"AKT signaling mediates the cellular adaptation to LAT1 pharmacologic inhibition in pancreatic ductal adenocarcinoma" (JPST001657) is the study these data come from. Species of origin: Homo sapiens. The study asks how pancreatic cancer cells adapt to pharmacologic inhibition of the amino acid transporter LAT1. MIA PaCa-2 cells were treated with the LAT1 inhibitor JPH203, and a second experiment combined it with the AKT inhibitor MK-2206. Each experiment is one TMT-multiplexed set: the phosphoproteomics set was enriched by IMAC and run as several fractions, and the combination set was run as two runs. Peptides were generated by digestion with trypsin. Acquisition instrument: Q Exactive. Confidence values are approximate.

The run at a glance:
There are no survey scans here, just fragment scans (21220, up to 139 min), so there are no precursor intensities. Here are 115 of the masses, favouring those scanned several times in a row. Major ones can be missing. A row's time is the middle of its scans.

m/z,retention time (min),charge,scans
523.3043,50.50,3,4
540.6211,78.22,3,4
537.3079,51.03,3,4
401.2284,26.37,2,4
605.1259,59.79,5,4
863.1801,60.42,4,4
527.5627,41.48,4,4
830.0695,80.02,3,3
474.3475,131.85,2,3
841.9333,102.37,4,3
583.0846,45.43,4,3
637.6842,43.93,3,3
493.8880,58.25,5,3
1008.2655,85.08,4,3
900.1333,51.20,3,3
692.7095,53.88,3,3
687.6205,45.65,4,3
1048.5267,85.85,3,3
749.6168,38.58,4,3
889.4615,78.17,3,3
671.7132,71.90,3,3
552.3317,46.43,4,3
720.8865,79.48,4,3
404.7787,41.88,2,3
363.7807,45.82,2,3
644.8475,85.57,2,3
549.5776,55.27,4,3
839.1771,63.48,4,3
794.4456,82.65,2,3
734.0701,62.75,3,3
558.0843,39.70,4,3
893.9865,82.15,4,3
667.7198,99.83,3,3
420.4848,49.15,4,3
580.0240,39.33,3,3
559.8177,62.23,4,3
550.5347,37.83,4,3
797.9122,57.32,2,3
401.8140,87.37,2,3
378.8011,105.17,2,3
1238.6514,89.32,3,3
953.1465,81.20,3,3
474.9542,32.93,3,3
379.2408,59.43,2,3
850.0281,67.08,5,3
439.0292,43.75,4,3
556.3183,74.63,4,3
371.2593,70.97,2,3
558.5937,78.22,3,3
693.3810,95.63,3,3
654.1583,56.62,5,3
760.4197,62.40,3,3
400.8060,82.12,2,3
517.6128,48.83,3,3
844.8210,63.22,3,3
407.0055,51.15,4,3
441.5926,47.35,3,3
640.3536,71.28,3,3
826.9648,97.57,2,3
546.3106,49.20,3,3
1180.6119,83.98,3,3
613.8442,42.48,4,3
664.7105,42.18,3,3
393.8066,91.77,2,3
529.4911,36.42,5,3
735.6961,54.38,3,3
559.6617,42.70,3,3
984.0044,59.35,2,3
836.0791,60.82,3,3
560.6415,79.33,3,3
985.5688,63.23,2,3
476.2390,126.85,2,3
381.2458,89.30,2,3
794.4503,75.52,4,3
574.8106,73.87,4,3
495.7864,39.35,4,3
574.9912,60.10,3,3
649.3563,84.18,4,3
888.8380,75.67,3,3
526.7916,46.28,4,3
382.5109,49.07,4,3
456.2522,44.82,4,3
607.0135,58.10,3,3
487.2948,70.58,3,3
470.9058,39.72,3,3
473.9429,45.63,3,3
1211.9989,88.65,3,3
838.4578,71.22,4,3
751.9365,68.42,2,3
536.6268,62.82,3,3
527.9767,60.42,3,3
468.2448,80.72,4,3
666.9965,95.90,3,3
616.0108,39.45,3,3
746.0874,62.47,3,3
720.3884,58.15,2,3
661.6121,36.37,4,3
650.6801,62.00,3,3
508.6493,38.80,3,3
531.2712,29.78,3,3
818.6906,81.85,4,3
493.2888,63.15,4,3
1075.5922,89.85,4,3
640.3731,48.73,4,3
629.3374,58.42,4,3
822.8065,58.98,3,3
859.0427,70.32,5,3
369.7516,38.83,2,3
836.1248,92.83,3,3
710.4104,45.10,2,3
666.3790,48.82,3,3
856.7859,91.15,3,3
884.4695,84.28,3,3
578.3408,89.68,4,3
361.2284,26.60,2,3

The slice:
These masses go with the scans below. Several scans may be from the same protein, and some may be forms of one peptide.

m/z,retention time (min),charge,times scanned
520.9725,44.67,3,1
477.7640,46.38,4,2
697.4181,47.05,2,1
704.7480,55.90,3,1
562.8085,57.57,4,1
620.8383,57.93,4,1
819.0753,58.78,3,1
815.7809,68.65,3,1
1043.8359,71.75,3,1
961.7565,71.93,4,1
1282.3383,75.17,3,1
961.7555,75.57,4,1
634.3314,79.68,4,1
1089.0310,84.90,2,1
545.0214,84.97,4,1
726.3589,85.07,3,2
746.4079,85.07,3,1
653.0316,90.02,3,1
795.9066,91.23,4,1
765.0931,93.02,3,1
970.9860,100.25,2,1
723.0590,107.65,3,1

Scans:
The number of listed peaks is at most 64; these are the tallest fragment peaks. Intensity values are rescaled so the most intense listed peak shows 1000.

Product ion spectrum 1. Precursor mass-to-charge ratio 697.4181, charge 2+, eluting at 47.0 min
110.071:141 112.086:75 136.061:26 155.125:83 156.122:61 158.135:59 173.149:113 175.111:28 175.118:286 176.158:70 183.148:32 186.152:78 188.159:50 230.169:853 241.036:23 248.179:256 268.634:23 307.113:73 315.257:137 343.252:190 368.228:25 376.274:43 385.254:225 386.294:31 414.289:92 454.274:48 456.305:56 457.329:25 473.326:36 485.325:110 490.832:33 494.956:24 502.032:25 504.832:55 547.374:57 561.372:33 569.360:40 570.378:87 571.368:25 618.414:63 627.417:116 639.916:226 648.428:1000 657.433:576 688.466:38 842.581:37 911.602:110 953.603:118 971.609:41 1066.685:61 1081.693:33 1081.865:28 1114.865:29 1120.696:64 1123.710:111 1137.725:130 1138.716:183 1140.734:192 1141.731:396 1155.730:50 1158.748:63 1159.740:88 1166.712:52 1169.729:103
Peak assignments:
* 175.118 = y1 +R
* 385.254 = y3 +PI
* 343.252 = b1 +[+229.1629]-L
* 414.289 = b2 +A
* 485.325 = b3 +A
* 842.581 = b4 +K[+229.1629]
* 368.228 = y3-NH3
* 454.274 = y4-H3PO4
* 953.603 = y7-H3PO4
* 911.602 = b5-H3PO4
* 456.305 = b5-H3PO4(2+)
* 504.832 = b6-H3PO4(2+)
* 561.372 = b7-H3PO4(2+)
* 315.257 = a1
* 386.294 = a2
* 457.329 = a3
* 648.428 = precursor-H3PO4(2+)
* 112.086 = immonium R-NH3
* 230.169 = whole tag
Sequence: [+229.1629]-LAAK[+229.1629]S[+79.9663]PIR (0.99)
Source protein: Centrosomal P4.1-associated protein (CPAP, Q9HC77)

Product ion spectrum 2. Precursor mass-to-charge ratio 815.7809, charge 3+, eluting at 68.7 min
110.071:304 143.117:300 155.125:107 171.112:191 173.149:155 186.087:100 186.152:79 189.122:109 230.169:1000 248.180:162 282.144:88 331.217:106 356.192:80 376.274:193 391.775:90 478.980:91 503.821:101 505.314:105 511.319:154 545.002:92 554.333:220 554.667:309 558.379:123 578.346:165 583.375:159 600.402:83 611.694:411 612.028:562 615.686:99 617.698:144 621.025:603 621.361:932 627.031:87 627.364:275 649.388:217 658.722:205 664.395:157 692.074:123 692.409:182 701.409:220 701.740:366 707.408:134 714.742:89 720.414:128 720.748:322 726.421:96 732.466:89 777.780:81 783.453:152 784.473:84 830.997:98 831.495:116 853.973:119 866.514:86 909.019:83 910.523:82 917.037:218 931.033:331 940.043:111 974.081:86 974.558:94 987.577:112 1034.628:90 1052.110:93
Peak assignments:
* 189.122 = y2 +LG
* 331.217 = b1 +[+229.1629]-T
* 600.402 = b3 +LR
* 1034.628 = b7
* 171.112 = y2-H2O
* 356.192 = y4-H2O
* 583.375 = b3-NH3
* 830.997 = b11-H3PO4(2+)
* 866.514 = b12-H3PO4(2+)
* 931.033 = b13-H3PO4(2+)
* 987.577 = b14-H3PO4(2+)
* 110.071 = immonium H
* 230.169 = whole tag
* 831.495 = b11-H3PO4(2+) M+1
Sequence: [+229.1629]-TLRPLSHAK[+229.1629]S[+79.9663]EAELQGLG (0.70); [+229.1629]-TLRPLS[+79.9663]HAK[+229.1629]SEAELQGLG (0.20)
These differ only in where the modification sits.
Source protein: SH2 domain-containing protein 5 (SH2D5, Q6ZV89)

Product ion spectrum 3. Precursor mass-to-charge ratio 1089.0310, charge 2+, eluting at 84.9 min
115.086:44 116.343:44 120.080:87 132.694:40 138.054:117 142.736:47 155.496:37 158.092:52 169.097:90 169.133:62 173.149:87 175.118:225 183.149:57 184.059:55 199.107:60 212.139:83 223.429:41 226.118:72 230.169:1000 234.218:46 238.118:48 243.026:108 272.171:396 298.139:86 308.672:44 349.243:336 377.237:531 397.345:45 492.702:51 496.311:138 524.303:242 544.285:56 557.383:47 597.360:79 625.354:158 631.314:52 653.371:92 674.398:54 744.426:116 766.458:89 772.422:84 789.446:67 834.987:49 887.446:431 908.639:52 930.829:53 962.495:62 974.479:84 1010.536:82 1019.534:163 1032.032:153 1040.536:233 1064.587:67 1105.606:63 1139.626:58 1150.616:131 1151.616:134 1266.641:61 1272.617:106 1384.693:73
Peak assignments:
* 175.118 = y1 +R
* 272.171 = y2 +P
* 377.237 = b1 +[+229.1629]-F
* 524.303 = b2 +F
* 625.354 = b3 +T
* 772.422 = b4 +F
* 887.446 = b5 +D
* 974.479 = b6 +S
* 1384.693 = b10
* 158.092 = y1-NH3
* 1105.606 = y10-H3PO4
* 1272.617 = y11-H2O
* 349.243 = a1
* 496.311 = a2
* 597.360 = a3
* 744.426 = a4
* 169.097 = int PA
* 298.139 = int PAE
* 120.080 = immonium F
* 230.169 = whole tag
Sequence: [+229.1629]-FFTFDSPAELPSRT[+79.9663]PR (0.90); [+229.1629]-FFTFDSPAELPS[+79.9663]RTPR (0.10)
These differ only in where the modification sits.
Source protein: Torsin-4A (TOR4A, Q9NXH8)

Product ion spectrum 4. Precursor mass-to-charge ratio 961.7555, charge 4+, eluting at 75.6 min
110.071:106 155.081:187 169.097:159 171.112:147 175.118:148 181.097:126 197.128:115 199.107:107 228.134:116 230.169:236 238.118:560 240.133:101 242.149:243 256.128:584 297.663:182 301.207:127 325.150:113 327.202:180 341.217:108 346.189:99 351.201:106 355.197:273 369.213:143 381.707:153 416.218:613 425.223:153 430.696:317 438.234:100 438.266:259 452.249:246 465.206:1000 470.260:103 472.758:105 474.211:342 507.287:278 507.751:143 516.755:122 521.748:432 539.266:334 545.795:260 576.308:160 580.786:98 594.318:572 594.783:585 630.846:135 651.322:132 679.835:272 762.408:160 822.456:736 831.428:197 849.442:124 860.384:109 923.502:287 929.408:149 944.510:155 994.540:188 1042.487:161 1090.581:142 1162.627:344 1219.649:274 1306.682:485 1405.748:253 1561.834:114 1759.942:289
Peak assignments:
* 175.118 = y1 +R
* 822.456 = y7
* 923.502 = y8 +T
* 994.540 = y9 +A
* 1162.627 = y11 +PA
* 1219.649 = y12 +G
* 1306.682 = y13 +S
* 1405.748 = y14 +V
* 1561.834 = y16 +GV
* 1759.942 = y18 +PT
* 301.207 = b1 +[+229.1629]-A
* 438.266 = b2 +H
* 860.384 = b6
* 430.696 = b6(2+)
* 474.211 = b7(2+) +S
* 594.783 = b9(2+) +LQ
* 651.322 = b10(2+) +L
* 679.835 = b11(2+) +G
* 507.287 = b3-H3PO4
* 594.318 = b4-H3PO4
* 297.663 = b4-H3PO4(2+)
* 346.189 = b5-H3PO4(2+)
* 762.408 = b6-H3PO4
* 381.707 = b6-H3PO4(2+)
* 849.442 = b7-H3PO4
* 929.408 = b7-H2O
* 425.223 = b7-H3PO4(2+)
* 465.206 = b7-H2O(2+)
* 1042.487 = b8-H2O
* 521.748 = b8-H2O(2+)
* 1090.581 = b9-H3PO4
* 545.795 = b9-H3PO4(2+)
* 630.846 = b11-H3PO4(2+)
* 155.081 = int PG
* 169.097 = int PA
* 171.112 = int LG
* 181.097 = int TP-H2O
* 199.107 = int TP
* 228.134 = int GAV
* 238.118 = int SPA-H2O
* 240.133 = int PAA
* 242.149 = int LQ
* 256.128 = int SPA
* 341.217 = int LGAV
* 355.197 = int AVSP
* 369.213 = int PASL
* 438.234 = int PAATP
* 470.260 = int PGTLT
* 110.071 = immonium H
* 230.169 = whole tag
Sequence: [+229.1629]-AHS[+79.9663]SPASLQLGAVSPGTLTPTGVVSGPAATPTAQHLR (0.55); [+229.1629]-AHSS[+79.9663]PASLQLGAVSPGTLTPTGVVSGPAATPTAQHLR (0.45)
These differ only in where the modification sits.
Source protein: Transcriptional coactivator YAP1 (YAP1, P46937)

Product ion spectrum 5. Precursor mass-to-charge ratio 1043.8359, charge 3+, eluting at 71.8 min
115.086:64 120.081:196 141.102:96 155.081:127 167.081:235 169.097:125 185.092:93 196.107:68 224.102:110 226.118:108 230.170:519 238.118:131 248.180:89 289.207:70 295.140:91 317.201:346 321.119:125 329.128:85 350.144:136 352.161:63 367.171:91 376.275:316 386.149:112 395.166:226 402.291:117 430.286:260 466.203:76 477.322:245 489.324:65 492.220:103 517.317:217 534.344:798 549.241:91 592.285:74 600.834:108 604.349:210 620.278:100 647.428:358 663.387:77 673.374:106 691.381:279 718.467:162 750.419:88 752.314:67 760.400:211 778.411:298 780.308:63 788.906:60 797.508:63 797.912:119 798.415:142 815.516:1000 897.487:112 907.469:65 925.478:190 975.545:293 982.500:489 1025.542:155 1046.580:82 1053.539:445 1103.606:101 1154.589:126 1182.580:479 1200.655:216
Peak assignments:
* 376.275 = y1 +K[+229.1629]
* 477.322 = y2 +T
* 534.344 = y3 +G
* 647.428 = y4 +L
* 718.467 = y5 +A
* 815.516 = y6 +P
* 975.545 = y7 +C[+57.0215]
* 1046.580 = y8 +A
* 1103.606 = y9 +G
* 1200.655 = y10 +P
* 600.834 = y10(2+)
* 317.201 = b1 +[+229.1629]-S
* 430.286 = b2 +I
* 517.317 = b3 +S
* 604.349 = b4 +S
* 691.381 = b5 +S
* 778.411 = b6 +S
* 925.478 = b7 +F
* 982.500 = b8 +G
* 1053.539 = b9 +A
* 1182.580 = b10 +E
* 797.508 = y6-H2O
* 797.912 = y16-H3PO4(2+)
* 673.374 = b5-H2O
* 760.400 = b6-H2O
* 907.469 = b7-H2O
* 289.207 = a1
* 402.291 = a2
* 489.324 = a3
* 663.387 = a5
* 750.419 = a6
* 897.487 = a7
* 1025.542 = a9
* 1154.589 = a10
* 141.102 = int AP-CO
* 155.081 = int PG
* 167.081 = int PS-H2O
* 169.097 = int AP
* 185.092 = int PS
* 226.118 = int APG
* 329.128 = int AC[+57.0215]P
* 386.149 = int PGAC[+57.0215]
* 120.081 = immonium F
* 230.170 = whole tag
* 798.415 = y16-H3PO4(2+) M+1
Sequence: [+229.1629]-SISSSSFGAEPSAPGGGGS[+79.9663]PGAC[+57.0215]PALGTK[+229.1629] (0.90); [+229.1629]-SISSSSFGAEPS[+79.9663]APGGGGSPGAC[+57.0215]PALGTK[+229.1629] (0.05)
These differ only in where the modification sits.
Source protein: Reticulon-3 (RTN3, O95197)

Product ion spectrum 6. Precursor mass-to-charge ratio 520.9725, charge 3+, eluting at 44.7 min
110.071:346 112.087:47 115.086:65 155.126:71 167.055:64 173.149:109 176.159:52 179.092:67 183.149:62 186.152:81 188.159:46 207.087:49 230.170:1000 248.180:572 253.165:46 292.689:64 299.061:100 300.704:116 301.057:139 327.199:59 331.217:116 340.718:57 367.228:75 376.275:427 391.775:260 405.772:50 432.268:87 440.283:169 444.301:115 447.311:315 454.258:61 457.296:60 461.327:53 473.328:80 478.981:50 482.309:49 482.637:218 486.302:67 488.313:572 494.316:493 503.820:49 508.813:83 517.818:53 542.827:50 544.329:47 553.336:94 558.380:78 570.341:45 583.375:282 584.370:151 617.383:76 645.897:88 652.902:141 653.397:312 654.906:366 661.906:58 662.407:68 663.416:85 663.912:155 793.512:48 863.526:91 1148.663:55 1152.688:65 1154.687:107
Peak assignments:
* 376.275 = y1 +K[+229.1629]
* 447.311 = y2 +A
* 584.370 = y3 +H
* 292.689 = y3(2+)
* 331.217 = b1 +[+229.1629]-T
* 444.301 = b2 +L
* 300.704 = b3(2+) +R
* 405.772 = b5(2+) +PL
* 653.397 = y4-H3PO4
* 327.199 = y4-H3PO4(2+)
* 863.526 = y6-H3PO4
* 432.268 = y6-H3PO4(2+)
* 583.375 = b3-NH3
* 340.718 = b4-NH3(2+)
* 793.512 = b5-NH3
* 440.283 = b6-H3PO4(2+)
* 508.813 = b7-H3PO4(2+)
* 544.329 = b8-H3PO4(2+)
* 488.313 = precursor-H3PO4(3+)
* 110.071 = immonium H
* 112.087 = immonium R-NH3
* 230.170 = whole tag
Sequence: [+229.1629]-TLRPLS[+79.9663]HAK[+229.1629] (0.99)
Source protein: SH2 domain-containing protein 5 (SH2D5, Q6ZV89)

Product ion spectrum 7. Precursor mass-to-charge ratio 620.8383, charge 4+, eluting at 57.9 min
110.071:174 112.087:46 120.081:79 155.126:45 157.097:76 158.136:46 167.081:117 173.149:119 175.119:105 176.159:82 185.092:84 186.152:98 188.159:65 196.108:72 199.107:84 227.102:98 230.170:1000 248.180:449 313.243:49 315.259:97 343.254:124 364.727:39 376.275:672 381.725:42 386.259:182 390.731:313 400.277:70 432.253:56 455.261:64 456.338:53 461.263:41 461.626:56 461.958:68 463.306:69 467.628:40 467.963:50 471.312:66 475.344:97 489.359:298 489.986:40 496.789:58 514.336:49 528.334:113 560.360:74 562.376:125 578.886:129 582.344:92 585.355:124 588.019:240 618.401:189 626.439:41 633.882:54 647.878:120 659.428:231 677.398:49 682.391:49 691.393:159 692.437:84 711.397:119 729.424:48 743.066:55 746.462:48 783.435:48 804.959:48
Peak assignments:
* 376.275 = y1 +K[+229.1629]
* 489.359 = y2 +L
* 618.401 = y3 +E
* 746.462 = y4 +Q
* 343.254 = b1 +[+229.1629]-L
* 400.277 = b2 +G
* 471.312 = b3 +A
* 528.334 = b4 +G
* 585.355 = b5 +G
* 364.727 = y4-H2O(2+)
* 711.397 = b7-H3PO4
* 647.878 = b10-H3PO4(2+)
* 691.393 = b11-H3PO4(2+)
* 783.435 = b13-H3PO4(2+)
* 315.259 = a1
* 230.170 = whole tag
Sequence: [+229.1629]-LGAGGGS[+79.9663]PEK[+229.1629]SPSAQELK[+229.1629] (0.95)
Source protein: E3 ubiquitin-protein ligase CHIP (STUB1, Q9UNE7)

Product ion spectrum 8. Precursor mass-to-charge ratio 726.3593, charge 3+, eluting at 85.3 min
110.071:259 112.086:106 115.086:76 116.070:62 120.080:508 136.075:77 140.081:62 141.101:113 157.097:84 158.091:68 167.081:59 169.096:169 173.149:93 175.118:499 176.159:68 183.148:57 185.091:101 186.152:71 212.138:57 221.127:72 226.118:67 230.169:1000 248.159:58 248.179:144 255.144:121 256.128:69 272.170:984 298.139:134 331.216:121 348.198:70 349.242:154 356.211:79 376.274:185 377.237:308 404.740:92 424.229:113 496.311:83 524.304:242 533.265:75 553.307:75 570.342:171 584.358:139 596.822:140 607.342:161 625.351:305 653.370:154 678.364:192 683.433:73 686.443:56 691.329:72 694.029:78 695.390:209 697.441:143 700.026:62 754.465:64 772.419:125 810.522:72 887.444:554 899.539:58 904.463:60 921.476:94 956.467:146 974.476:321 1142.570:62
Same neutral mass as scan 3, in a different charge state and at about the same time. Shared peaks include that scan's b1, b2, b3, b4, b5, b6, y1 and y2.
Peak assignments:
* 175.118 = y1 +R
* 272.170 = y2 +P
* 377.237 = b1 +[+229.1629]-F
* 524.304 = b2 +F
* 625.351 = b3 +T
* 772.419 = b4 +F
* 887.444 = b5 +D
* 974.476 = b6 +S
* 1142.570 = b8 +PA
* 158.091 = y1-NH3
* 255.144 = y2-NH3
* 695.390 = y6-H3PO4
* 348.198 = y6-H3PO4(2+)
* 404.740 = y7-H3PO4(2+)
* 553.307 = y10-H3PO4(2+)
* 596.822 = y11-H3PO4(2+)
* 607.342 = b3-H2O
* 956.467 = b6-H2O
* 904.463 = b14-H3PO4(2+)
* 349.242 = a1
* 496.311 = a2
* 141.101 = int PA-CO
* 157.097 = int SP-CO
* 167.081 = int SP-H2O
* 169.096 = int PA
* 185.091 = int SP
* 256.128 = int SPA
* 298.139 = int PAE
* 112.086 = immonium R-NH3
* 120.080 = immonium F
* 230.169 = whole tag
Sequence: [+229.1629]-FFTFDSPAELPSRT[+79.9663]PR (0.85); [+229.1629]-FFTFDSPAELPS[+79.9663]RTPR (0.15)
These differ only in where the modification sits.
Source protein: Torsin-4A (TOR4A, Q9NXH8)

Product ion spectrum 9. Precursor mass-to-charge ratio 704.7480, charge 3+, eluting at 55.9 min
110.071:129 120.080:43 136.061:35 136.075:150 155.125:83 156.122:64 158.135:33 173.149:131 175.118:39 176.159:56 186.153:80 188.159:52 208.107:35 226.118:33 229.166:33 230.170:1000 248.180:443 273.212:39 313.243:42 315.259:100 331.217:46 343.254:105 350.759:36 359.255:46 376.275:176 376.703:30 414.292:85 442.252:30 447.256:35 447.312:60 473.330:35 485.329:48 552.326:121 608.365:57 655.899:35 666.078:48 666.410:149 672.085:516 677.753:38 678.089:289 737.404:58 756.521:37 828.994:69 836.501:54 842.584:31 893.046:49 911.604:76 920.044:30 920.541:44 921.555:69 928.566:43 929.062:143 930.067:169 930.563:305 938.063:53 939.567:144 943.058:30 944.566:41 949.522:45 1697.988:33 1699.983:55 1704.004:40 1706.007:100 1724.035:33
Relative to scan 1, the neutral mass is about 718.40 Da heavier. Recurring here: that scan's b1, b2, b3 and b4.
Peak assignments:
* 376.275 = y1 +K[+229.1629]
* 608.365 = y3 +TM
* 737.404 = y4 +E
* 447.256 = y5(2+) +R
* 552.326 = y7(2+) +PI
* 343.254 = b1 +[+229.1629]-L
* 414.292 = b2 +A
* 485.329 = b3 +A
* 842.584 = b4 +K[+229.1629]
* 836.501 = y11-H3PO4(2+)
* 911.604 = b5-H3PO4
* 315.259 = a1
* 672.085 = precursor-H3PO4(3+)
* 230.170 = whole tag
Sequence: [+229.1629]-LAAK[+229.1629]S[+79.9663]PIRETMK[+229.1629] (0.99)
Source protein: Centrosomal P4.1-associated protein (CPAP, Q9HC77)

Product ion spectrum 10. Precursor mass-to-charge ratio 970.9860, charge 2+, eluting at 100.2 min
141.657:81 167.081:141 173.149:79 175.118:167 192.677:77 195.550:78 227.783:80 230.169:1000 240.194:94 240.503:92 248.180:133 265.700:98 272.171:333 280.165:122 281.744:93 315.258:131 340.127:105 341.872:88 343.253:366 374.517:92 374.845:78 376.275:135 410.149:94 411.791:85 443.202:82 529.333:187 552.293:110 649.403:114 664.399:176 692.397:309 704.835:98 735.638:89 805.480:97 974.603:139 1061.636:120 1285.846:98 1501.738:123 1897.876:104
Peak assignments:
* 175.118 = y1 +R
* 272.171 = y2 +P
* 343.253 = b1 +[+229.1629]-L
* 529.333 = b2 +W
* 692.397 = b3 +Y
* 805.480 = b4 +L
* 552.293 = y5-H3PO4
* 315.258 = a1
* 664.399 = a3
* 230.169 = whole tag
Sequence: [+229.1629]-LWYLPFQNPNS[+79.9663]PR (0.99)
Source protein: Isoform 2 of Ataxin-7-like protein 3 (ATXN7L3, Q14CW9-2)

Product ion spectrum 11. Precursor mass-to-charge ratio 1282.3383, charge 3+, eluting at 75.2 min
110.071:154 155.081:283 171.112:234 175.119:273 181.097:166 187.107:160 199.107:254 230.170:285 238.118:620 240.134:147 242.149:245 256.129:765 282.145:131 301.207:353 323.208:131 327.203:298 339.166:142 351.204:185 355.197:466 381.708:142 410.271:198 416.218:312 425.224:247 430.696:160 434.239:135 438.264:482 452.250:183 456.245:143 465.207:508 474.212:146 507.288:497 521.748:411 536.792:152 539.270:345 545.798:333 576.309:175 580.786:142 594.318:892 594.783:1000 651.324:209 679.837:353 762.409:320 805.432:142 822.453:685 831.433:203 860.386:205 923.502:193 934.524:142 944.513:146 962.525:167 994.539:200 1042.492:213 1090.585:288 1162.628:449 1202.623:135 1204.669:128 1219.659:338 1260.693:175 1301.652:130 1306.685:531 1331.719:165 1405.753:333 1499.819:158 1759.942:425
Peak assignments:
* 175.119 = y1 +R
* 822.453 = y7
* 923.502 = y8 +T
* 994.539 = y9 +A
* 1162.628 = y11 +PA
* 1219.659 = y12 +G
* 1306.685 = y13 +S
* 1405.753 = y14 +V
* 1759.942 = y18
* 301.207 = b1 +[+229.1629]-A
* 438.264 = b2 +H
* 860.386 = b6
* 430.696 = b6(2+)
* 474.212 = b7(2+) +S
* 594.783 = b9(2+) +LQ
* 1301.652 = b10 +L
* 651.324 = b10(2+)
* 679.837 = b11(2+) +G
* 805.432 = y7-NH3
* 1202.623 = y12-NH3
* 507.288 = b3-H2O
* 594.318 = b4-H3PO4
* 762.409 = b6-H3PO4
* 381.708 = b6-H3PO4(2+)
* 425.224 = b7-H3PO4(2+)
* 465.207 = b7-H2O(2+)
* 962.525 = b8-H3PO4
* 1042.492 = b8-H2O
* 521.748 = b8-H2O(2+)
* 1090.585 = b9-H3PO4
* 545.798 = b9-H3PO4(2+)
* 1260.693 = b11-H3PO4
* 1331.719 = b12-H3PO4
* 410.271 = a2
* 155.081 = int PG
* 171.112 = int LG
* 181.097 = int TP-H2O
* 187.107 = int VS
* 199.107 = int TP
* 238.118 = int PAS-H2O
* 240.134 = int PAA
* 242.149 = int LQ
* 256.129 = int PAS
* 355.197 = int AVSP
* 110.071 = immonium H
* 230.170 = whole tag
Sequence: [+229.1629]-AHSS[+79.9663]PASLQLGAVSPGTLTPTGVVSGPAATPTAQHLR via the M+1 peak (0.70); [+229.1629]-AHS[+79.9663]SPASLQLGAVSPGTLTPTGVVSGPAATPTAQHLR via the M+1 peak (0.25)
These differ only in where the modification sits.
Source protein: Transcriptional coactivator YAP1 (YAP1, P46937)

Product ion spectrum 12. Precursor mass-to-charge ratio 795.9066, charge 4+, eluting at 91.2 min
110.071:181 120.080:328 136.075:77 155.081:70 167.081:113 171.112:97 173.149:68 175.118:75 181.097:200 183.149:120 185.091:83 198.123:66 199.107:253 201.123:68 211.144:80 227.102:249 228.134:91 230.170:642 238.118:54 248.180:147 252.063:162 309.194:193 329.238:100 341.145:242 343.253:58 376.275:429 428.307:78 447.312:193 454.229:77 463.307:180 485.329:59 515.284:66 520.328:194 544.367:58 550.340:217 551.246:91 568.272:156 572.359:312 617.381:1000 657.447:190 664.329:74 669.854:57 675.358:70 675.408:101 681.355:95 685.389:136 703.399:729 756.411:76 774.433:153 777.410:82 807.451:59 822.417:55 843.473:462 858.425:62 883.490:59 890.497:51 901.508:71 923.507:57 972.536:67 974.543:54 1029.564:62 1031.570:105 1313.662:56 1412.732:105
Peak assignments:
* 376.275 = y1 +K[+229.1629]
* 463.307 = y2 +S
* 520.328 = y3 +G
* 617.381 = y4 +P
* 309.194 = y4(2+)
* 843.473 = y6 +PE
* 329.238 = b1 +[+229.1629]-V
* 428.307 = b2 +V
* 485.329 = b3 +G
* 572.359 = b4 +S
* 703.399 = b5 +M
* 901.508 = b7 +PT
* 972.536 = b8 +A
* 1029.564 = b9 +G
* 685.389 = b5-H2O
* 883.490 = b7-H2O
* 1313.662 = b13-H3PO4
* 1412.732 = b14-H3PO4
* 544.367 = a4
* 675.408 = a5
* 155.081 = int PG
* 171.112 = int PT-CO
* 181.097 = int PT-H2O
* 199.107 = int PT
* 227.102 = int PE
* 228.134 = int NL
* 341.145 = int PEN
* 454.229 = int PENL
* 568.272 = int PENLN
* 681.355 = int PENLNL
* 120.080 = immonium F
* 230.170 = whole tag
Sequence: [+229.1629]-VVGSMPTAGSAGS[+79.9663]VPENLNLFPEPGSK[+229.1629] (0.50); [+229.1629]-VVGSMPTAGS[+79.9663]AGSVPENLNLFPEPGSK[+229.1629] (0.45)
These differ only in where the modification sits.
Source protein: Stromal membrane-associated protein 2 (SMAP2, Q8WU79)

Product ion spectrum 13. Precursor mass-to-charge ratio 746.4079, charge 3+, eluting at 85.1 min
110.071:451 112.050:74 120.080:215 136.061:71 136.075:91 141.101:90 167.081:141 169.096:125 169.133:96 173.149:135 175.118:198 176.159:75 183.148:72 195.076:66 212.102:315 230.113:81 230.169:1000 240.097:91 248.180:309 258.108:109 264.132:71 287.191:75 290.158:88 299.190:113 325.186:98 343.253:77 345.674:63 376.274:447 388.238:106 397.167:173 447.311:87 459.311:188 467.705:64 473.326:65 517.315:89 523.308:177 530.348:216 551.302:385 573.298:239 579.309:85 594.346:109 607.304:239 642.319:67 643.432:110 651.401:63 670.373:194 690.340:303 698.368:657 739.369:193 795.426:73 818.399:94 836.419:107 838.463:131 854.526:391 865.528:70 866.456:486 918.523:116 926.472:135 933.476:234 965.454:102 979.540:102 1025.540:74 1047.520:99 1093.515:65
Peak assignments:
* 376.274 = y1 +K[+229.1629]
* 523.308 = y2 +M[+15.9949]
* 594.346 = y3 +A
* 918.523 = y6 +PNL
* 397.167 = b1 +[+229.1629]-S[+79.9663]
* 607.304 = b3 +PL
* 965.454 = b6 +TQE
* 1093.515 = b7 +Q
* 459.311 = y2-CH4SO
* 530.348 = y3-CH4SO
* 643.432 = y4-CH4SO
* 854.526 = y6-CH4SO
* 690.340 = b4-H2O
* 818.399 = b5-H2O
* 579.309 = a3
* 230.169 = whole tag
Sequence: [+229.1629]-S[+79.9663]PLTQEQLIPNLAM[+15.9949]K[+229.1629] (0.99)
Source protein: E3 ubiquitin-protein ligase CHIP (STUB1, Q9UNE7)

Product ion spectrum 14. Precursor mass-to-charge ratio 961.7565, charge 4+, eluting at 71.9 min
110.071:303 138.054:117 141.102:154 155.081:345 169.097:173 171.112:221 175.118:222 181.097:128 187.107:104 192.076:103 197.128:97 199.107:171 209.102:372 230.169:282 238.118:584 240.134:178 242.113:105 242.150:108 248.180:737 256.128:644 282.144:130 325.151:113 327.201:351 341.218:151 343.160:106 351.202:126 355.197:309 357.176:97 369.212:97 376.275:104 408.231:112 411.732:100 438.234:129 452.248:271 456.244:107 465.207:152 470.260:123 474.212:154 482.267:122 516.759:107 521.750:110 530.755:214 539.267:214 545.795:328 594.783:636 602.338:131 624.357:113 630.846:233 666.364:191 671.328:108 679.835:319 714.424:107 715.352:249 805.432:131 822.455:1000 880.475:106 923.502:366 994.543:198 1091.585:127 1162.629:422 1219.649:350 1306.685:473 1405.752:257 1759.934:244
Peak assignments:
* 175.118 = y1 +R
* 624.357 = y5
* 822.455 = y7 +PT
* 411.732 = y7(2+)
* 923.502 = y8 +T
* 994.543 = y9 +A
* 1162.629 = y11 +PA
* 1219.649 = y12 +G
* 1306.685 = y13 +S
* 1405.752 = y14 +V
* 1759.934 = y18
* 880.475 = y18(2+)
* 474.212 = b7(2+)
* 530.755 = b8(2+) +L
* 594.783 = b9(2+) +Q
* 679.835 = b11(2+) +LG
* 715.352 = b12(2+) +A
* 408.231 = y3-NH3
* 805.432 = y7-NH3
* 465.207 = b7-H2O(2+)
* 521.750 = b8-H2O(2+)
* 545.795 = b9-H3PO4(2+)
* 602.338 = b10-H3PO4(2+)
* 630.846 = b11-H3PO4(2+)
* 671.328 = b11-NH3(2+)
* 666.364 = b12-H3PO4(2+)
* 141.102 = int PA-CO
* 155.081 = int PG
* 169.097 = int PA
* 171.112 = int LG
* 181.097 = int TP-H2O
* 187.107 = int VS
* 199.107 = int TP
* 238.118 = int PAS-H2O
* 240.134 = int PAA
* 242.113 = int SPG
* 242.150 = int LQ
* 256.128 = int PAS
* 341.218 = int LGAV
* 343.160 = int SPGT
* 355.197 = int AVSP
* 357.176 = int TPTG
* 369.212 = int PASL
* 438.234 = int PAATP
* 470.260 = int PGTLT
* 110.071 = immonium H
* 230.169 = whole tag
Sequence: [+229.1629]-AHSS[+79.9663]PASLQLGAVSPGTLTPTGVVSGPAATPTAQHLR (0.60); [+229.1629]-AHS[+79.9663]SPASLQLGAVSPGTLTPTGVVSGPAATPTAQHLR (0.20); [+229.1629]-AHSSPAS[+79.9663]LQLGAVSPGTLTPTGVVSGPAATPTAQHLR (0.05)
These differ only in where the modification sits.
Source protein: Transcriptional coactivator YAP1 (YAP1, P46937)

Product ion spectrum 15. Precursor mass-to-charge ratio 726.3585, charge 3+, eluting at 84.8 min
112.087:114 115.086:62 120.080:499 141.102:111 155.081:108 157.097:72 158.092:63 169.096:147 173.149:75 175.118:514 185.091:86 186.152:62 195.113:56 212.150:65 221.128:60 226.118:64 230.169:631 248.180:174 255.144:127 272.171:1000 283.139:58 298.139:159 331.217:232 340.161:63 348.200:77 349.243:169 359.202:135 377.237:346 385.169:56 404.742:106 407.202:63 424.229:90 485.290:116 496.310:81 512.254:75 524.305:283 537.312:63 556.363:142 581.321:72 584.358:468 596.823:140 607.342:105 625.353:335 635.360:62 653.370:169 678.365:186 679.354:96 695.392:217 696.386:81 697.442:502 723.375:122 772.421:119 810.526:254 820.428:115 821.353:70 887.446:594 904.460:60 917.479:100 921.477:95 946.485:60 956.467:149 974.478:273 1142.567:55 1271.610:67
Same precursor as scan 8. Recurring here: scan 8's b2, b3, b4, b5, b6, b8, y1 and y2.
Peak assignments:
* 175.118 = y1 +R
* 272.171 = y2 +P
* 377.237 = b1 +[+229.1629]-F
* 524.305 = b2 +F
* 625.353 = b3 +T
* 772.421 = b4 +F
* 887.446 = b5 +D
* 974.478 = b6 +S
* 1142.567 = b8 +PA
* 1271.610 = b9 +E
* 158.092 = y1-NH3
* 255.144 = y2-NH3
* 695.392 = y6-H3PO4
* 348.200 = y6-H3PO4(2+)
* 404.742 = y7-H3PO4(2+)
* 596.823 = y11-H3PO4(2+)
* 607.342 = b3-H2O
* 956.467 = b6-H2O
* 904.460 = b14-H3PO4(2+)
* 349.243 = a1
* 496.310 = a2
* 946.485 = a6
* 141.102 = int PA-CO
* 157.097 = int SP-CO
* 169.096 = int PA
* 185.091 = int SP
* 298.139 = int PAE
* 385.169 = int SPAE
* 112.087 = immonium R-NH3
* 120.080 = immonium F
* 230.169 = whole tag
Sequence: [+229.1629]-FFTFDSPAELPSRT[+79.9663]PR (0.85); [+229.1629]-FFTFDSPAELPS[+79.9663]RTPR (0.10)
These differ only in where the modification sits.
Source protein: Torsin-4A (TOR4A, Q9NXH8)

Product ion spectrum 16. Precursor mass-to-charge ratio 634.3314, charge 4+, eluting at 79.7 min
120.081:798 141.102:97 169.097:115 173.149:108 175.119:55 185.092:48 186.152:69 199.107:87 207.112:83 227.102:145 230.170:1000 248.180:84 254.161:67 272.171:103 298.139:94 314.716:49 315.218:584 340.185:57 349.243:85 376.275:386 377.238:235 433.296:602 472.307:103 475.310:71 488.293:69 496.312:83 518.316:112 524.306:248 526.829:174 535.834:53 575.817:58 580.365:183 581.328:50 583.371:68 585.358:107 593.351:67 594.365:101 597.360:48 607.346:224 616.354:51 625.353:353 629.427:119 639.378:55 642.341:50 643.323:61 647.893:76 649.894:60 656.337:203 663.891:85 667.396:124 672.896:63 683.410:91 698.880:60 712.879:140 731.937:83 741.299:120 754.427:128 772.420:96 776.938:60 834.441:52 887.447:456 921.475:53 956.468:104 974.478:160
Against scan 8, the neutral mass is about 357.24 Da heavier. Recurring here: that scan's b1, b2, b3, b4, b5 and b6.
Peak assignments:
* 376.275 = y1 +K[+229.1629]
* 629.427 = y3 +PR
* 315.218 = y3(2+)
* 575.817 = y7(2+)
* 377.238 = b1 +[+229.1629]-F
* 524.306 = b2 +F
* 625.353 = b3 +T
* 772.420 = b4 +F
* 887.447 = b5 +D
* 974.478 = b6 +S
* 526.829 = y7-H3PO4(2+)
* 583.371 = y8-H3PO4(2+)
* 647.893 = y9-H3PO4(2+)
* 683.410 = y10-H3PO4(2+)
* 731.937 = y11-H3PO4(2+)
* 607.346 = b3-H2O
* 956.468 = b6-H2O
* 349.243 = a1
* 496.312 = a2
* 597.360 = a3
* 141.102 = int PA-CO
* 169.097 = int PA
* 185.092 = int SP
* 254.161 = int PR
* 298.139 = int PAE
* 340.185 = int ELP
* 120.081 = immonium F
* 230.170 = whole tag
Sequence: [+229.1629]-FFTFDSPAELPSRT[+79.9663]PRK[+229.1629] (0.75); [+229.1629]-FFTFDSPAELPS[+79.9663]RTPRK[+229.1629] (0.10)
These differ only in where the modification sits.
Source protein: Torsin-4A (TOR4A, Q9NXH8)

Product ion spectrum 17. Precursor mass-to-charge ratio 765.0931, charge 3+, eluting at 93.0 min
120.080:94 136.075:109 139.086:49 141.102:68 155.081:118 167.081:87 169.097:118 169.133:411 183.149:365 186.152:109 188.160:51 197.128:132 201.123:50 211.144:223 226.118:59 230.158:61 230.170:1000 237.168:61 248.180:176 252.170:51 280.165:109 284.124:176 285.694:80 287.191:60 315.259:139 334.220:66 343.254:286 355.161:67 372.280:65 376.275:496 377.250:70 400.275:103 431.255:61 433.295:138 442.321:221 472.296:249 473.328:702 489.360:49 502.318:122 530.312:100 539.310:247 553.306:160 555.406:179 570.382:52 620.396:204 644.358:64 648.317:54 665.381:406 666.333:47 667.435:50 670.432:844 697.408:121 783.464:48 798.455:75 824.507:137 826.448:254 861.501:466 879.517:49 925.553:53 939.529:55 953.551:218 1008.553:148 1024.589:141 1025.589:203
Peak assignments:
* 376.275 = y1 +K[+229.1629]
* 433.295 = y2 +G
* 343.254 = b1 +[+229.1629]-L
* 442.321 = b2 +V
* 555.406 = b3 +L
* 670.432 = b4 +D
* 824.507 = b6 +PG
* 953.551 = b7 +E
* 1024.589 = b8 +A
* 502.318 = y3-H3PO4
* 665.381 = y4-H3PO4
* 861.501 = y6-H3PO4
* 431.255 = y6-H3PO4(2+)
* 315.259 = a1
* 925.553 = a7
* 284.124 = int PGE
* 355.161 = int PGEA
* 136.075 = immonium Y
* 230.170 = whole tag
* 1025.589 = b8 M+1
Sequence: [+229.1629]-LVLDPGEAPLVPVYS[+79.9663]GK[+229.1629] via the M+1 peak (0.95)
Source protein: NFATC2-interacting protein (NFATC2IP, Q8NCF5)

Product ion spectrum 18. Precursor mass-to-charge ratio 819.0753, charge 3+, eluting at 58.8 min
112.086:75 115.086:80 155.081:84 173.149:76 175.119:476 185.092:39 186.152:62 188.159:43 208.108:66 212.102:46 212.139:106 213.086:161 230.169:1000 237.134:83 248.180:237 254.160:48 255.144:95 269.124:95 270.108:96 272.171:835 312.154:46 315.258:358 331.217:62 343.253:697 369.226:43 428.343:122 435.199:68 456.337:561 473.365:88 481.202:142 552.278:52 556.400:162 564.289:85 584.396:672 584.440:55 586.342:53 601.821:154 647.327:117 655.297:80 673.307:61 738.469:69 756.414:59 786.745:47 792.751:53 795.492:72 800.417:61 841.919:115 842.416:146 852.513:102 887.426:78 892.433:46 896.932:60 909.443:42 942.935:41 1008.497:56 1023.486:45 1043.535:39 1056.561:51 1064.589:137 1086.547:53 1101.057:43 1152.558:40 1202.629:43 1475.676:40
Peak assignments:
* 175.119 = y1 +R
* 272.171 = y2 +P
* 343.253 = b1 +[+229.1629]-L
* 456.337 = b2 +L
* 584.396 = b3 +Q
* 738.469 = b5 +PG
* 795.492 = b6 +G
* 852.513 = b7 +G
* 1064.589 = b9 +PD
* 254.160 = y2-H2O
* 255.144 = y2-NH3
* 655.297 = y6-H3PO4
* 647.327 = y13-H3PO4(2+)
* 887.426 = y19-H3PO4(2+)
* 1043.535 = b20-H3PO4(2+)
* 315.258 = a1
* 428.343 = a2
* 556.400 = a3
* 155.081 = int PG
* 185.092 = int PD-CO
* 212.102 = int PGG
* 213.086 = int PD
* 269.124 = int PGGG
* 270.108 = int GPD
* 312.154 = int PDV
* 481.202 = int PGGGPD
* 112.086 = immonium R-NH3
* 230.169 = whole tag
Sequence: [+229.1629]-LLQPGGGPDVGTGAPRPGC[+57.0215]S[+79.9663]PR (0.55); [+229.1629]-LLQPGGGPDVGT[+79.9663]GAPRPGC[+57.0215]SPR (0.35)
These differ only in where the modification sits.
Source protein: Torsin-4A (TOR4A, Q9NXH8)

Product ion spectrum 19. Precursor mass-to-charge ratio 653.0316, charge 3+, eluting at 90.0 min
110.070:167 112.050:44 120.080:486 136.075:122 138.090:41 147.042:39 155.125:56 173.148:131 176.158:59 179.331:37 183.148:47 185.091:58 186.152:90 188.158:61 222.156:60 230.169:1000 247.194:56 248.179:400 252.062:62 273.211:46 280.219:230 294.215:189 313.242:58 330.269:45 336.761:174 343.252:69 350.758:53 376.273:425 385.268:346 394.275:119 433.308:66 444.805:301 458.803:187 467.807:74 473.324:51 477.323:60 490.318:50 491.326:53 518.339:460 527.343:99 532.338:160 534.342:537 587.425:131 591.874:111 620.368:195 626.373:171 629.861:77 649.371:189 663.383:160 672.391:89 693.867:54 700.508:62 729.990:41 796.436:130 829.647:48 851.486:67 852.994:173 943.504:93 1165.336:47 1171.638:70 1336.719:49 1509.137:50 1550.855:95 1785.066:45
Peak assignments:
* 376.273 = y1 +K[+229.1629]
* 477.323 = y2 +T
* 534.342 = y3 +G
* 649.371 = y4 +D
* 796.436 = y5 +F
* 943.504 = y6 +F
* 587.425 = b1 +[+229.1629]-K[+229.1629]
* 294.215 = b1(2+)
* 700.508 = b2 +L
* 350.758 = b2(2+)
* 385.268 = b3-H3PO4(2+)
* 458.803 = b4-H3PO4(2+)
* 532.338 = b5-H3PO4(2+)
* 663.383 = b7-H3PO4(2+)
* 620.368 = precursor-H3PO4(3+)
* 120.080 = immonium F
* 230.169 = whole tag
Sequence: [+229.1629]-K[+229.1629]LS[+79.9663]FFFDGTK[+229.1629] (0.99)
Source protein: NFATC2-interacting protein (NFATC2IP, Q8NCF5)

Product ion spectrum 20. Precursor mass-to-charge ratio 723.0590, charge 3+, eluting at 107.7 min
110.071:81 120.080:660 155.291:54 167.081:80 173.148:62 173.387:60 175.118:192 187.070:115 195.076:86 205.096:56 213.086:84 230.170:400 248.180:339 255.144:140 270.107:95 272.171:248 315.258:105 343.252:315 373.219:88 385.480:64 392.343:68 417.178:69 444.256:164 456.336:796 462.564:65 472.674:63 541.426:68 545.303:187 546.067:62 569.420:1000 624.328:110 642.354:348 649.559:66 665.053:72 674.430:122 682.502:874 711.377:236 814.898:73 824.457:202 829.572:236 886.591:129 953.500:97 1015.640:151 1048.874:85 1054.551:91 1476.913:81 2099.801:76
Peak assignments:
* 175.118 = y1 +R
* 272.171 = y2 +P
* 373.219 = y3 +T
* 444.256 = y4 +A
* 545.303 = y5 +T
* 642.354 = y6 +P
* 343.252 = b1 +[+229.1629]-I
* 456.336 = b2 +L
* 569.420 = b3 +L
* 682.502 = b4 +L
* 829.572 = b5 +F
* 886.591 = b6 +G
* 1015.640 = b7 +E
* 255.144 = y2-NH3
* 711.377 = y7-H3PO4
* 824.457 = y8-H3PO4
* 953.500 = y9-H3PO4
* 1054.551 = y10-H3PO4
* 315.258 = a1
* 541.426 = a3
* 187.070 = int GE
* 205.096 = int FG
* 120.080 = immonium F
* 230.170 = whole tag
Sequence: [+229.1629]-ILLLFGETELS[+79.9663]PTATPR (0.99)
Source protein: NFATC2-interacting protein (NFATC2IP, Q8NCF5)

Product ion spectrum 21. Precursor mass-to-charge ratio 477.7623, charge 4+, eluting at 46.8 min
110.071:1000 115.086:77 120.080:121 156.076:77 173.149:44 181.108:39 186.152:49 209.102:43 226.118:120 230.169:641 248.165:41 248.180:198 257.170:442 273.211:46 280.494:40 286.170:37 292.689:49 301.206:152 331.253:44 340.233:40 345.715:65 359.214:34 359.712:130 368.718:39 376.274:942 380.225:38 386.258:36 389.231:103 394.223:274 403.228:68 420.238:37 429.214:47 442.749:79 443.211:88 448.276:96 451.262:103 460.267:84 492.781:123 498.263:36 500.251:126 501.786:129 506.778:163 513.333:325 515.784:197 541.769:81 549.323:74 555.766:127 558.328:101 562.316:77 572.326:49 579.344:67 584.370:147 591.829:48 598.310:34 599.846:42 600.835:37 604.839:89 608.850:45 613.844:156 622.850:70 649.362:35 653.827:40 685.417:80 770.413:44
Peak assignments:
* 376.274 = y1 +K[+229.1629]
* 513.333 = y2 +H
* 257.170 = y2(2+)
* 584.370 = y3 +A
* 292.689 = y3(2+)
* 685.417 = y4 +T
* 301.206 = b1 +[+229.1629]-A
* 448.276 = b2 +F
* 562.316 = b3 +N
* 359.712 = b4(2+) +R
* 443.211 = b5(2+) +S[+79.9663]
* 555.766 = b7(2+) +PQ
* 394.223 = b5-H3PO4(2+)
* 442.749 = b6-H3PO4(2+)
* 506.778 = b7-H3PO4(2+)
* 613.844 = b9-H3PO4(2+)
* 653.827 = b9-H2O(2+)
* 649.362 = b10-H3PO4(2+)
* 273.211 = a1
* 181.108 = int AH-CO
* 209.102 = int AH
* 226.118 = int PQ
* 110.071 = immonium H
* 120.080 = immonium F
* 230.169 = whole tag
Sequence: [+229.1629]-AFNRS[+79.9663]PQLTAHK[+229.1629] (0.99)
Source protein: Zinc finger protein 431 (ZNF431, Q8TF32)

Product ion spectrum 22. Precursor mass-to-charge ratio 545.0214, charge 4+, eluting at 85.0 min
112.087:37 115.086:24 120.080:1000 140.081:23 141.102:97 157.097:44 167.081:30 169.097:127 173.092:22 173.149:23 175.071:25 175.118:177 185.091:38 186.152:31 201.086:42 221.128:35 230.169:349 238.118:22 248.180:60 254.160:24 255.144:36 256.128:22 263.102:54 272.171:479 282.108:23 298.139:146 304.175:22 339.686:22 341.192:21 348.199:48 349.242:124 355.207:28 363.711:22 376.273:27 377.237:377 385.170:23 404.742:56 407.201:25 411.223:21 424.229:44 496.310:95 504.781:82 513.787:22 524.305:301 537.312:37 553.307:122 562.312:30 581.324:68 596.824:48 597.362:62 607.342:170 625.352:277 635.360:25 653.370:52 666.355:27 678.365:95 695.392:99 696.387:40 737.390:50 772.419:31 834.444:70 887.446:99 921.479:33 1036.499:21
The same neutral mass as scan 8, at another charge and at about the same time. Shared peaks include scan 8's b1, b2, b3, b4, b5, y1 and y2.
Peak assignments:
* 175.118 = y1 +R
* 272.171 = y2 +P
* 377.237 = b1 +[+229.1629]-F
* 524.305 = b2 +F
* 625.352 = b3 +T
* 772.419 = b4 +F
* 887.446 = b5 +D
* 254.160 = y2-H2O
* 255.144 = y2-NH3
* 355.207 = y3-H3PO4
* 695.392 = y6-H3PO4
* 348.199 = y6-H3PO4(2+)
* 404.742 = y7-H3PO4(2+)
* 504.781 = y9-H3PO4(2+)
* 553.307 = y10-H3PO4(2+)
* 596.824 = y11-H3PO4(2+)
* 607.342 = b3-H2O
* 349.242 = a1
* 496.310 = a2
* 597.362 = a3
* 141.102 = int PA-CO
* 157.097 = int SP-CO
* 167.081 = int SP-H2O
* 169.097 = int PA
* 173.092 = int AE-CO
* 185.091 = int SP
* 201.086 = int AE
* 238.118 = int SPA-H2O
* 256.128 = int SPA
* 263.102 = int FD
* 298.139 = int PAE
* 341.192 = int PSR
* 385.170 = int SPAE
* 411.223 = int PAEL
* 112.087 = immonium R-NH3
* 120.080 = immonium F
* 230.169 = whole tag
Sequence: [+229.1629]-FFTFDSPAELPSRT[+79.9663]PR (0.95)
Source protein: Torsin-4A (TOR4A, Q9NXH8)

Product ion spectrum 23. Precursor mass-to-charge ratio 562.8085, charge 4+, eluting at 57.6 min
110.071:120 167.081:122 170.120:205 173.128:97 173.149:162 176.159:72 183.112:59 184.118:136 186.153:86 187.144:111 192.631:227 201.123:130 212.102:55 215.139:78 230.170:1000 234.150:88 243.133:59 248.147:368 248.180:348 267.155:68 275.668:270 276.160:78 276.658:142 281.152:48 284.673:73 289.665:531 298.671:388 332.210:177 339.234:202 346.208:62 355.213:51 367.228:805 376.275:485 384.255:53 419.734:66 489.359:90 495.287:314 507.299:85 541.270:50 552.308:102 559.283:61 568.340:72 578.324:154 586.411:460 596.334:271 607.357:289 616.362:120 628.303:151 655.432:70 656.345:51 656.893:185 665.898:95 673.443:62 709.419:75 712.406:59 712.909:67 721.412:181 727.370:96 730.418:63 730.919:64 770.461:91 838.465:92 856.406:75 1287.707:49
Peak assignments:
* 376.275 = y1 +K[+229.1629]
* 489.359 = y2 +L
* 586.411 = y3 +P
* 656.345 = y9(2+)
* 367.228 = b1 +[+229.1629]-H
* 184.118 = b1(2+)
* 495.287 = b2 +Q
* 248.147 = b2(2+)
* 596.334 = b3 +T
* 298.671 = b3(2+)
* 709.419 = b4 +L
* 355.213 = b4(2+)
* 838.465 = b5 +E
* 419.734 = b5(2+)
* 655.432 = y4-H3PO4
* 770.461 = y5-H3PO4
* 507.299 = y7-H3PO4(2+)
* 607.357 = y9-H3PO4(2+)
* 656.893 = y10-H3PO4(2+)
* 721.412 = y11-H3PO4(2+)
* 578.324 = b3-H2O
* 289.665 = b3-H2O(2+)
* 346.208 = b4-H2O(2+)
* 339.234 = a1
* 568.340 = a3
* 173.128 = int SL-CO
* 183.112 = int SL-H2O
* 187.144 = int TL-CO
* 201.123 = int SL
* 215.139 = int TL
* 243.133 = int LE
* 110.071 = immonium H
* 230.170 = whole tag
Sequence: [+229.1629]-HQTLEVSLSRDS[+79.9663]PLK[+229.1629] (0.55); [+229.1629]-HQTLEVSLS[+79.9663]RDSPLK[+229.1629] (0.30); [+229.1629]-HQTLEVS[+79.9663]LSRDSPLK[+229.1629] (0.10)
These differ only in where the modification sits.
Source protein: NFATC2-interacting protein (NFATC2IP, Q8NCF5)

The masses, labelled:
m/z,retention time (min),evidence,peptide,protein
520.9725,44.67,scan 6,[+229.1629]-TLRPLS[+79.9663]HAK[+229.1629],SH2D5
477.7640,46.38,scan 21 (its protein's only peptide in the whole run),[+229.1629]-AFNRS[+79.9663]PQLTAHK[+229.1629],ZNF431 (rests on one peptide)
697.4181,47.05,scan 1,[+229.1629]-LAAK[+229.1629]S[+79.9663]PIR,CPAP
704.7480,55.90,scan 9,[+229.1629]-LAAK[+229.1629]S[+79.9663]PIRETMK[+229.1629],CPAP
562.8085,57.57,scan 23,[+229.1629]-HQTLEVSLSRDS[+79.9663]PLK[+229.1629] (site uncertain),NFATC2IP
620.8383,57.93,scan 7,[+229.1629]-LGAGGGS[+79.9663]PEK[+229.1629]SPSAQELK[+229.1629],STUB1
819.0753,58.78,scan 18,[+229.1629]-LLQPGGGPDVGTGAPRPGC[+57.0215]S[+79.9663]PR (site uncertain),TOR4A
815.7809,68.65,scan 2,[+229.1629]-TLRPLSHAK[+229.1629]S[+79.9663]EAELQGLG (site uncertain),SH2D5
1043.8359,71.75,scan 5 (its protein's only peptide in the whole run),[+229.1629]-SISSSSFGAEPSAPGGGGS[+79.9663]PGAC[+57.0215]PALGTK[+229.1629] (site uncertain),RTN3 (rests on one peptide)
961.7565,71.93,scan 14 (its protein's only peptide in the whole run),[+229.1629]-AHSS[+79.9663]PASLQLGAVSPGTLTPTGVVSGPAATPTAQHLR (site uncertain),YAP1 (rests on one peptide)
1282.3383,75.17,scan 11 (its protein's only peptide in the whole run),[+229.1629]-AHSS[+79.9663]PASLQLGAVSPGTLTPTGVVSGPAATPTAQHLR via the M+1 peak (site uncertain),YAP1 (rests on one peptide)
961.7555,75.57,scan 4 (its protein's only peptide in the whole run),[+229.1629]-AHS[+79.9663]SPASLQLGAVSPGTLTPTGVVSGPAATPTAQHLR (site uncertain),YAP1 (rests on one peptide)
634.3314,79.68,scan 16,[+229.1629]-FFTFDSPAELPSRT[+79.9663]PRK[+229.1629] (site uncertain),TOR4A
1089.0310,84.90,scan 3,[+229.1629]-FFTFDSPAELPSRT[+79.9663]PR (site uncertain),TOR4A
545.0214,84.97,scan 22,[+229.1629]-FFTFDSPAELPSRT[+79.9663]PR,TOR4A
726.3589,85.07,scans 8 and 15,[+229.1629]-FFTFDSPAELPSRT[+79.9663]PR (site uncertain),TOR4A
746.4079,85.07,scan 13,[+229.1629]-S[+79.9663]PLTQEQLIPNLAM[+15.9949]K[+229.1629],STUB1
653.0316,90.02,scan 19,[+229.1629]-K[+229.1629]LS[+79.9663]FFFDGTK[+229.1629],NFATC2IP
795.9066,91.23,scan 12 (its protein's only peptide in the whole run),[+229.1629]-VVGSMPTAGSAGS[+79.9663]VPENLNLFPEPGSK[+229.1629] (site uncertain),SMAP2 (rests on one peptide)
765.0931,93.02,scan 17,[+229.1629]-LVLDPGEAPLVPVYS[+79.9663]GK[+229.1629] via the M+1 peak,NFATC2IP
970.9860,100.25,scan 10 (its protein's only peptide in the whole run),[+229.1629]-LWYLPFQNPNS[+79.9663]PR,ATXN7L3 (rests on one peptide)
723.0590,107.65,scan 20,[+229.1629]-ILLLFGETELS[+79.9663]PTATPR,NFATC2IP

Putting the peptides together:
- Scans 1 and 9: 2 peptides of Centrosomal P4.1-associated protein (CPAP, Q9HC77). These scans cover residues 536-547 of its 1338 residues.
- Scans 2 and 6: 2 peptides of SH2 domain-containing protein 5 (SH2D5, Q6ZV89). These scans cover residues 406-423 of its 423 residues.
- Scans 3, 8, 15, 16, 18 and 22: 3 peptides of Torsin-4A (TOR4A, Q9NXH8). These scans cover residues 44-65 and 76-92 of its 423 residues.
- Scans 7 and 13: 2 peptides of E3 ubiquitin-protein ligase CHIP (STUB1, Q9UNE7). These scans cover residues 13-30 and 273-287 of its 303 residues.
- Scans 17, 19, 20 and 23: 4 peptides of NFATC2-interacting protein (NFATC2IP, Q8NCF5). These scans cover residues 113-129, 304-320, 358-372 and 388-397 of its 419 residues.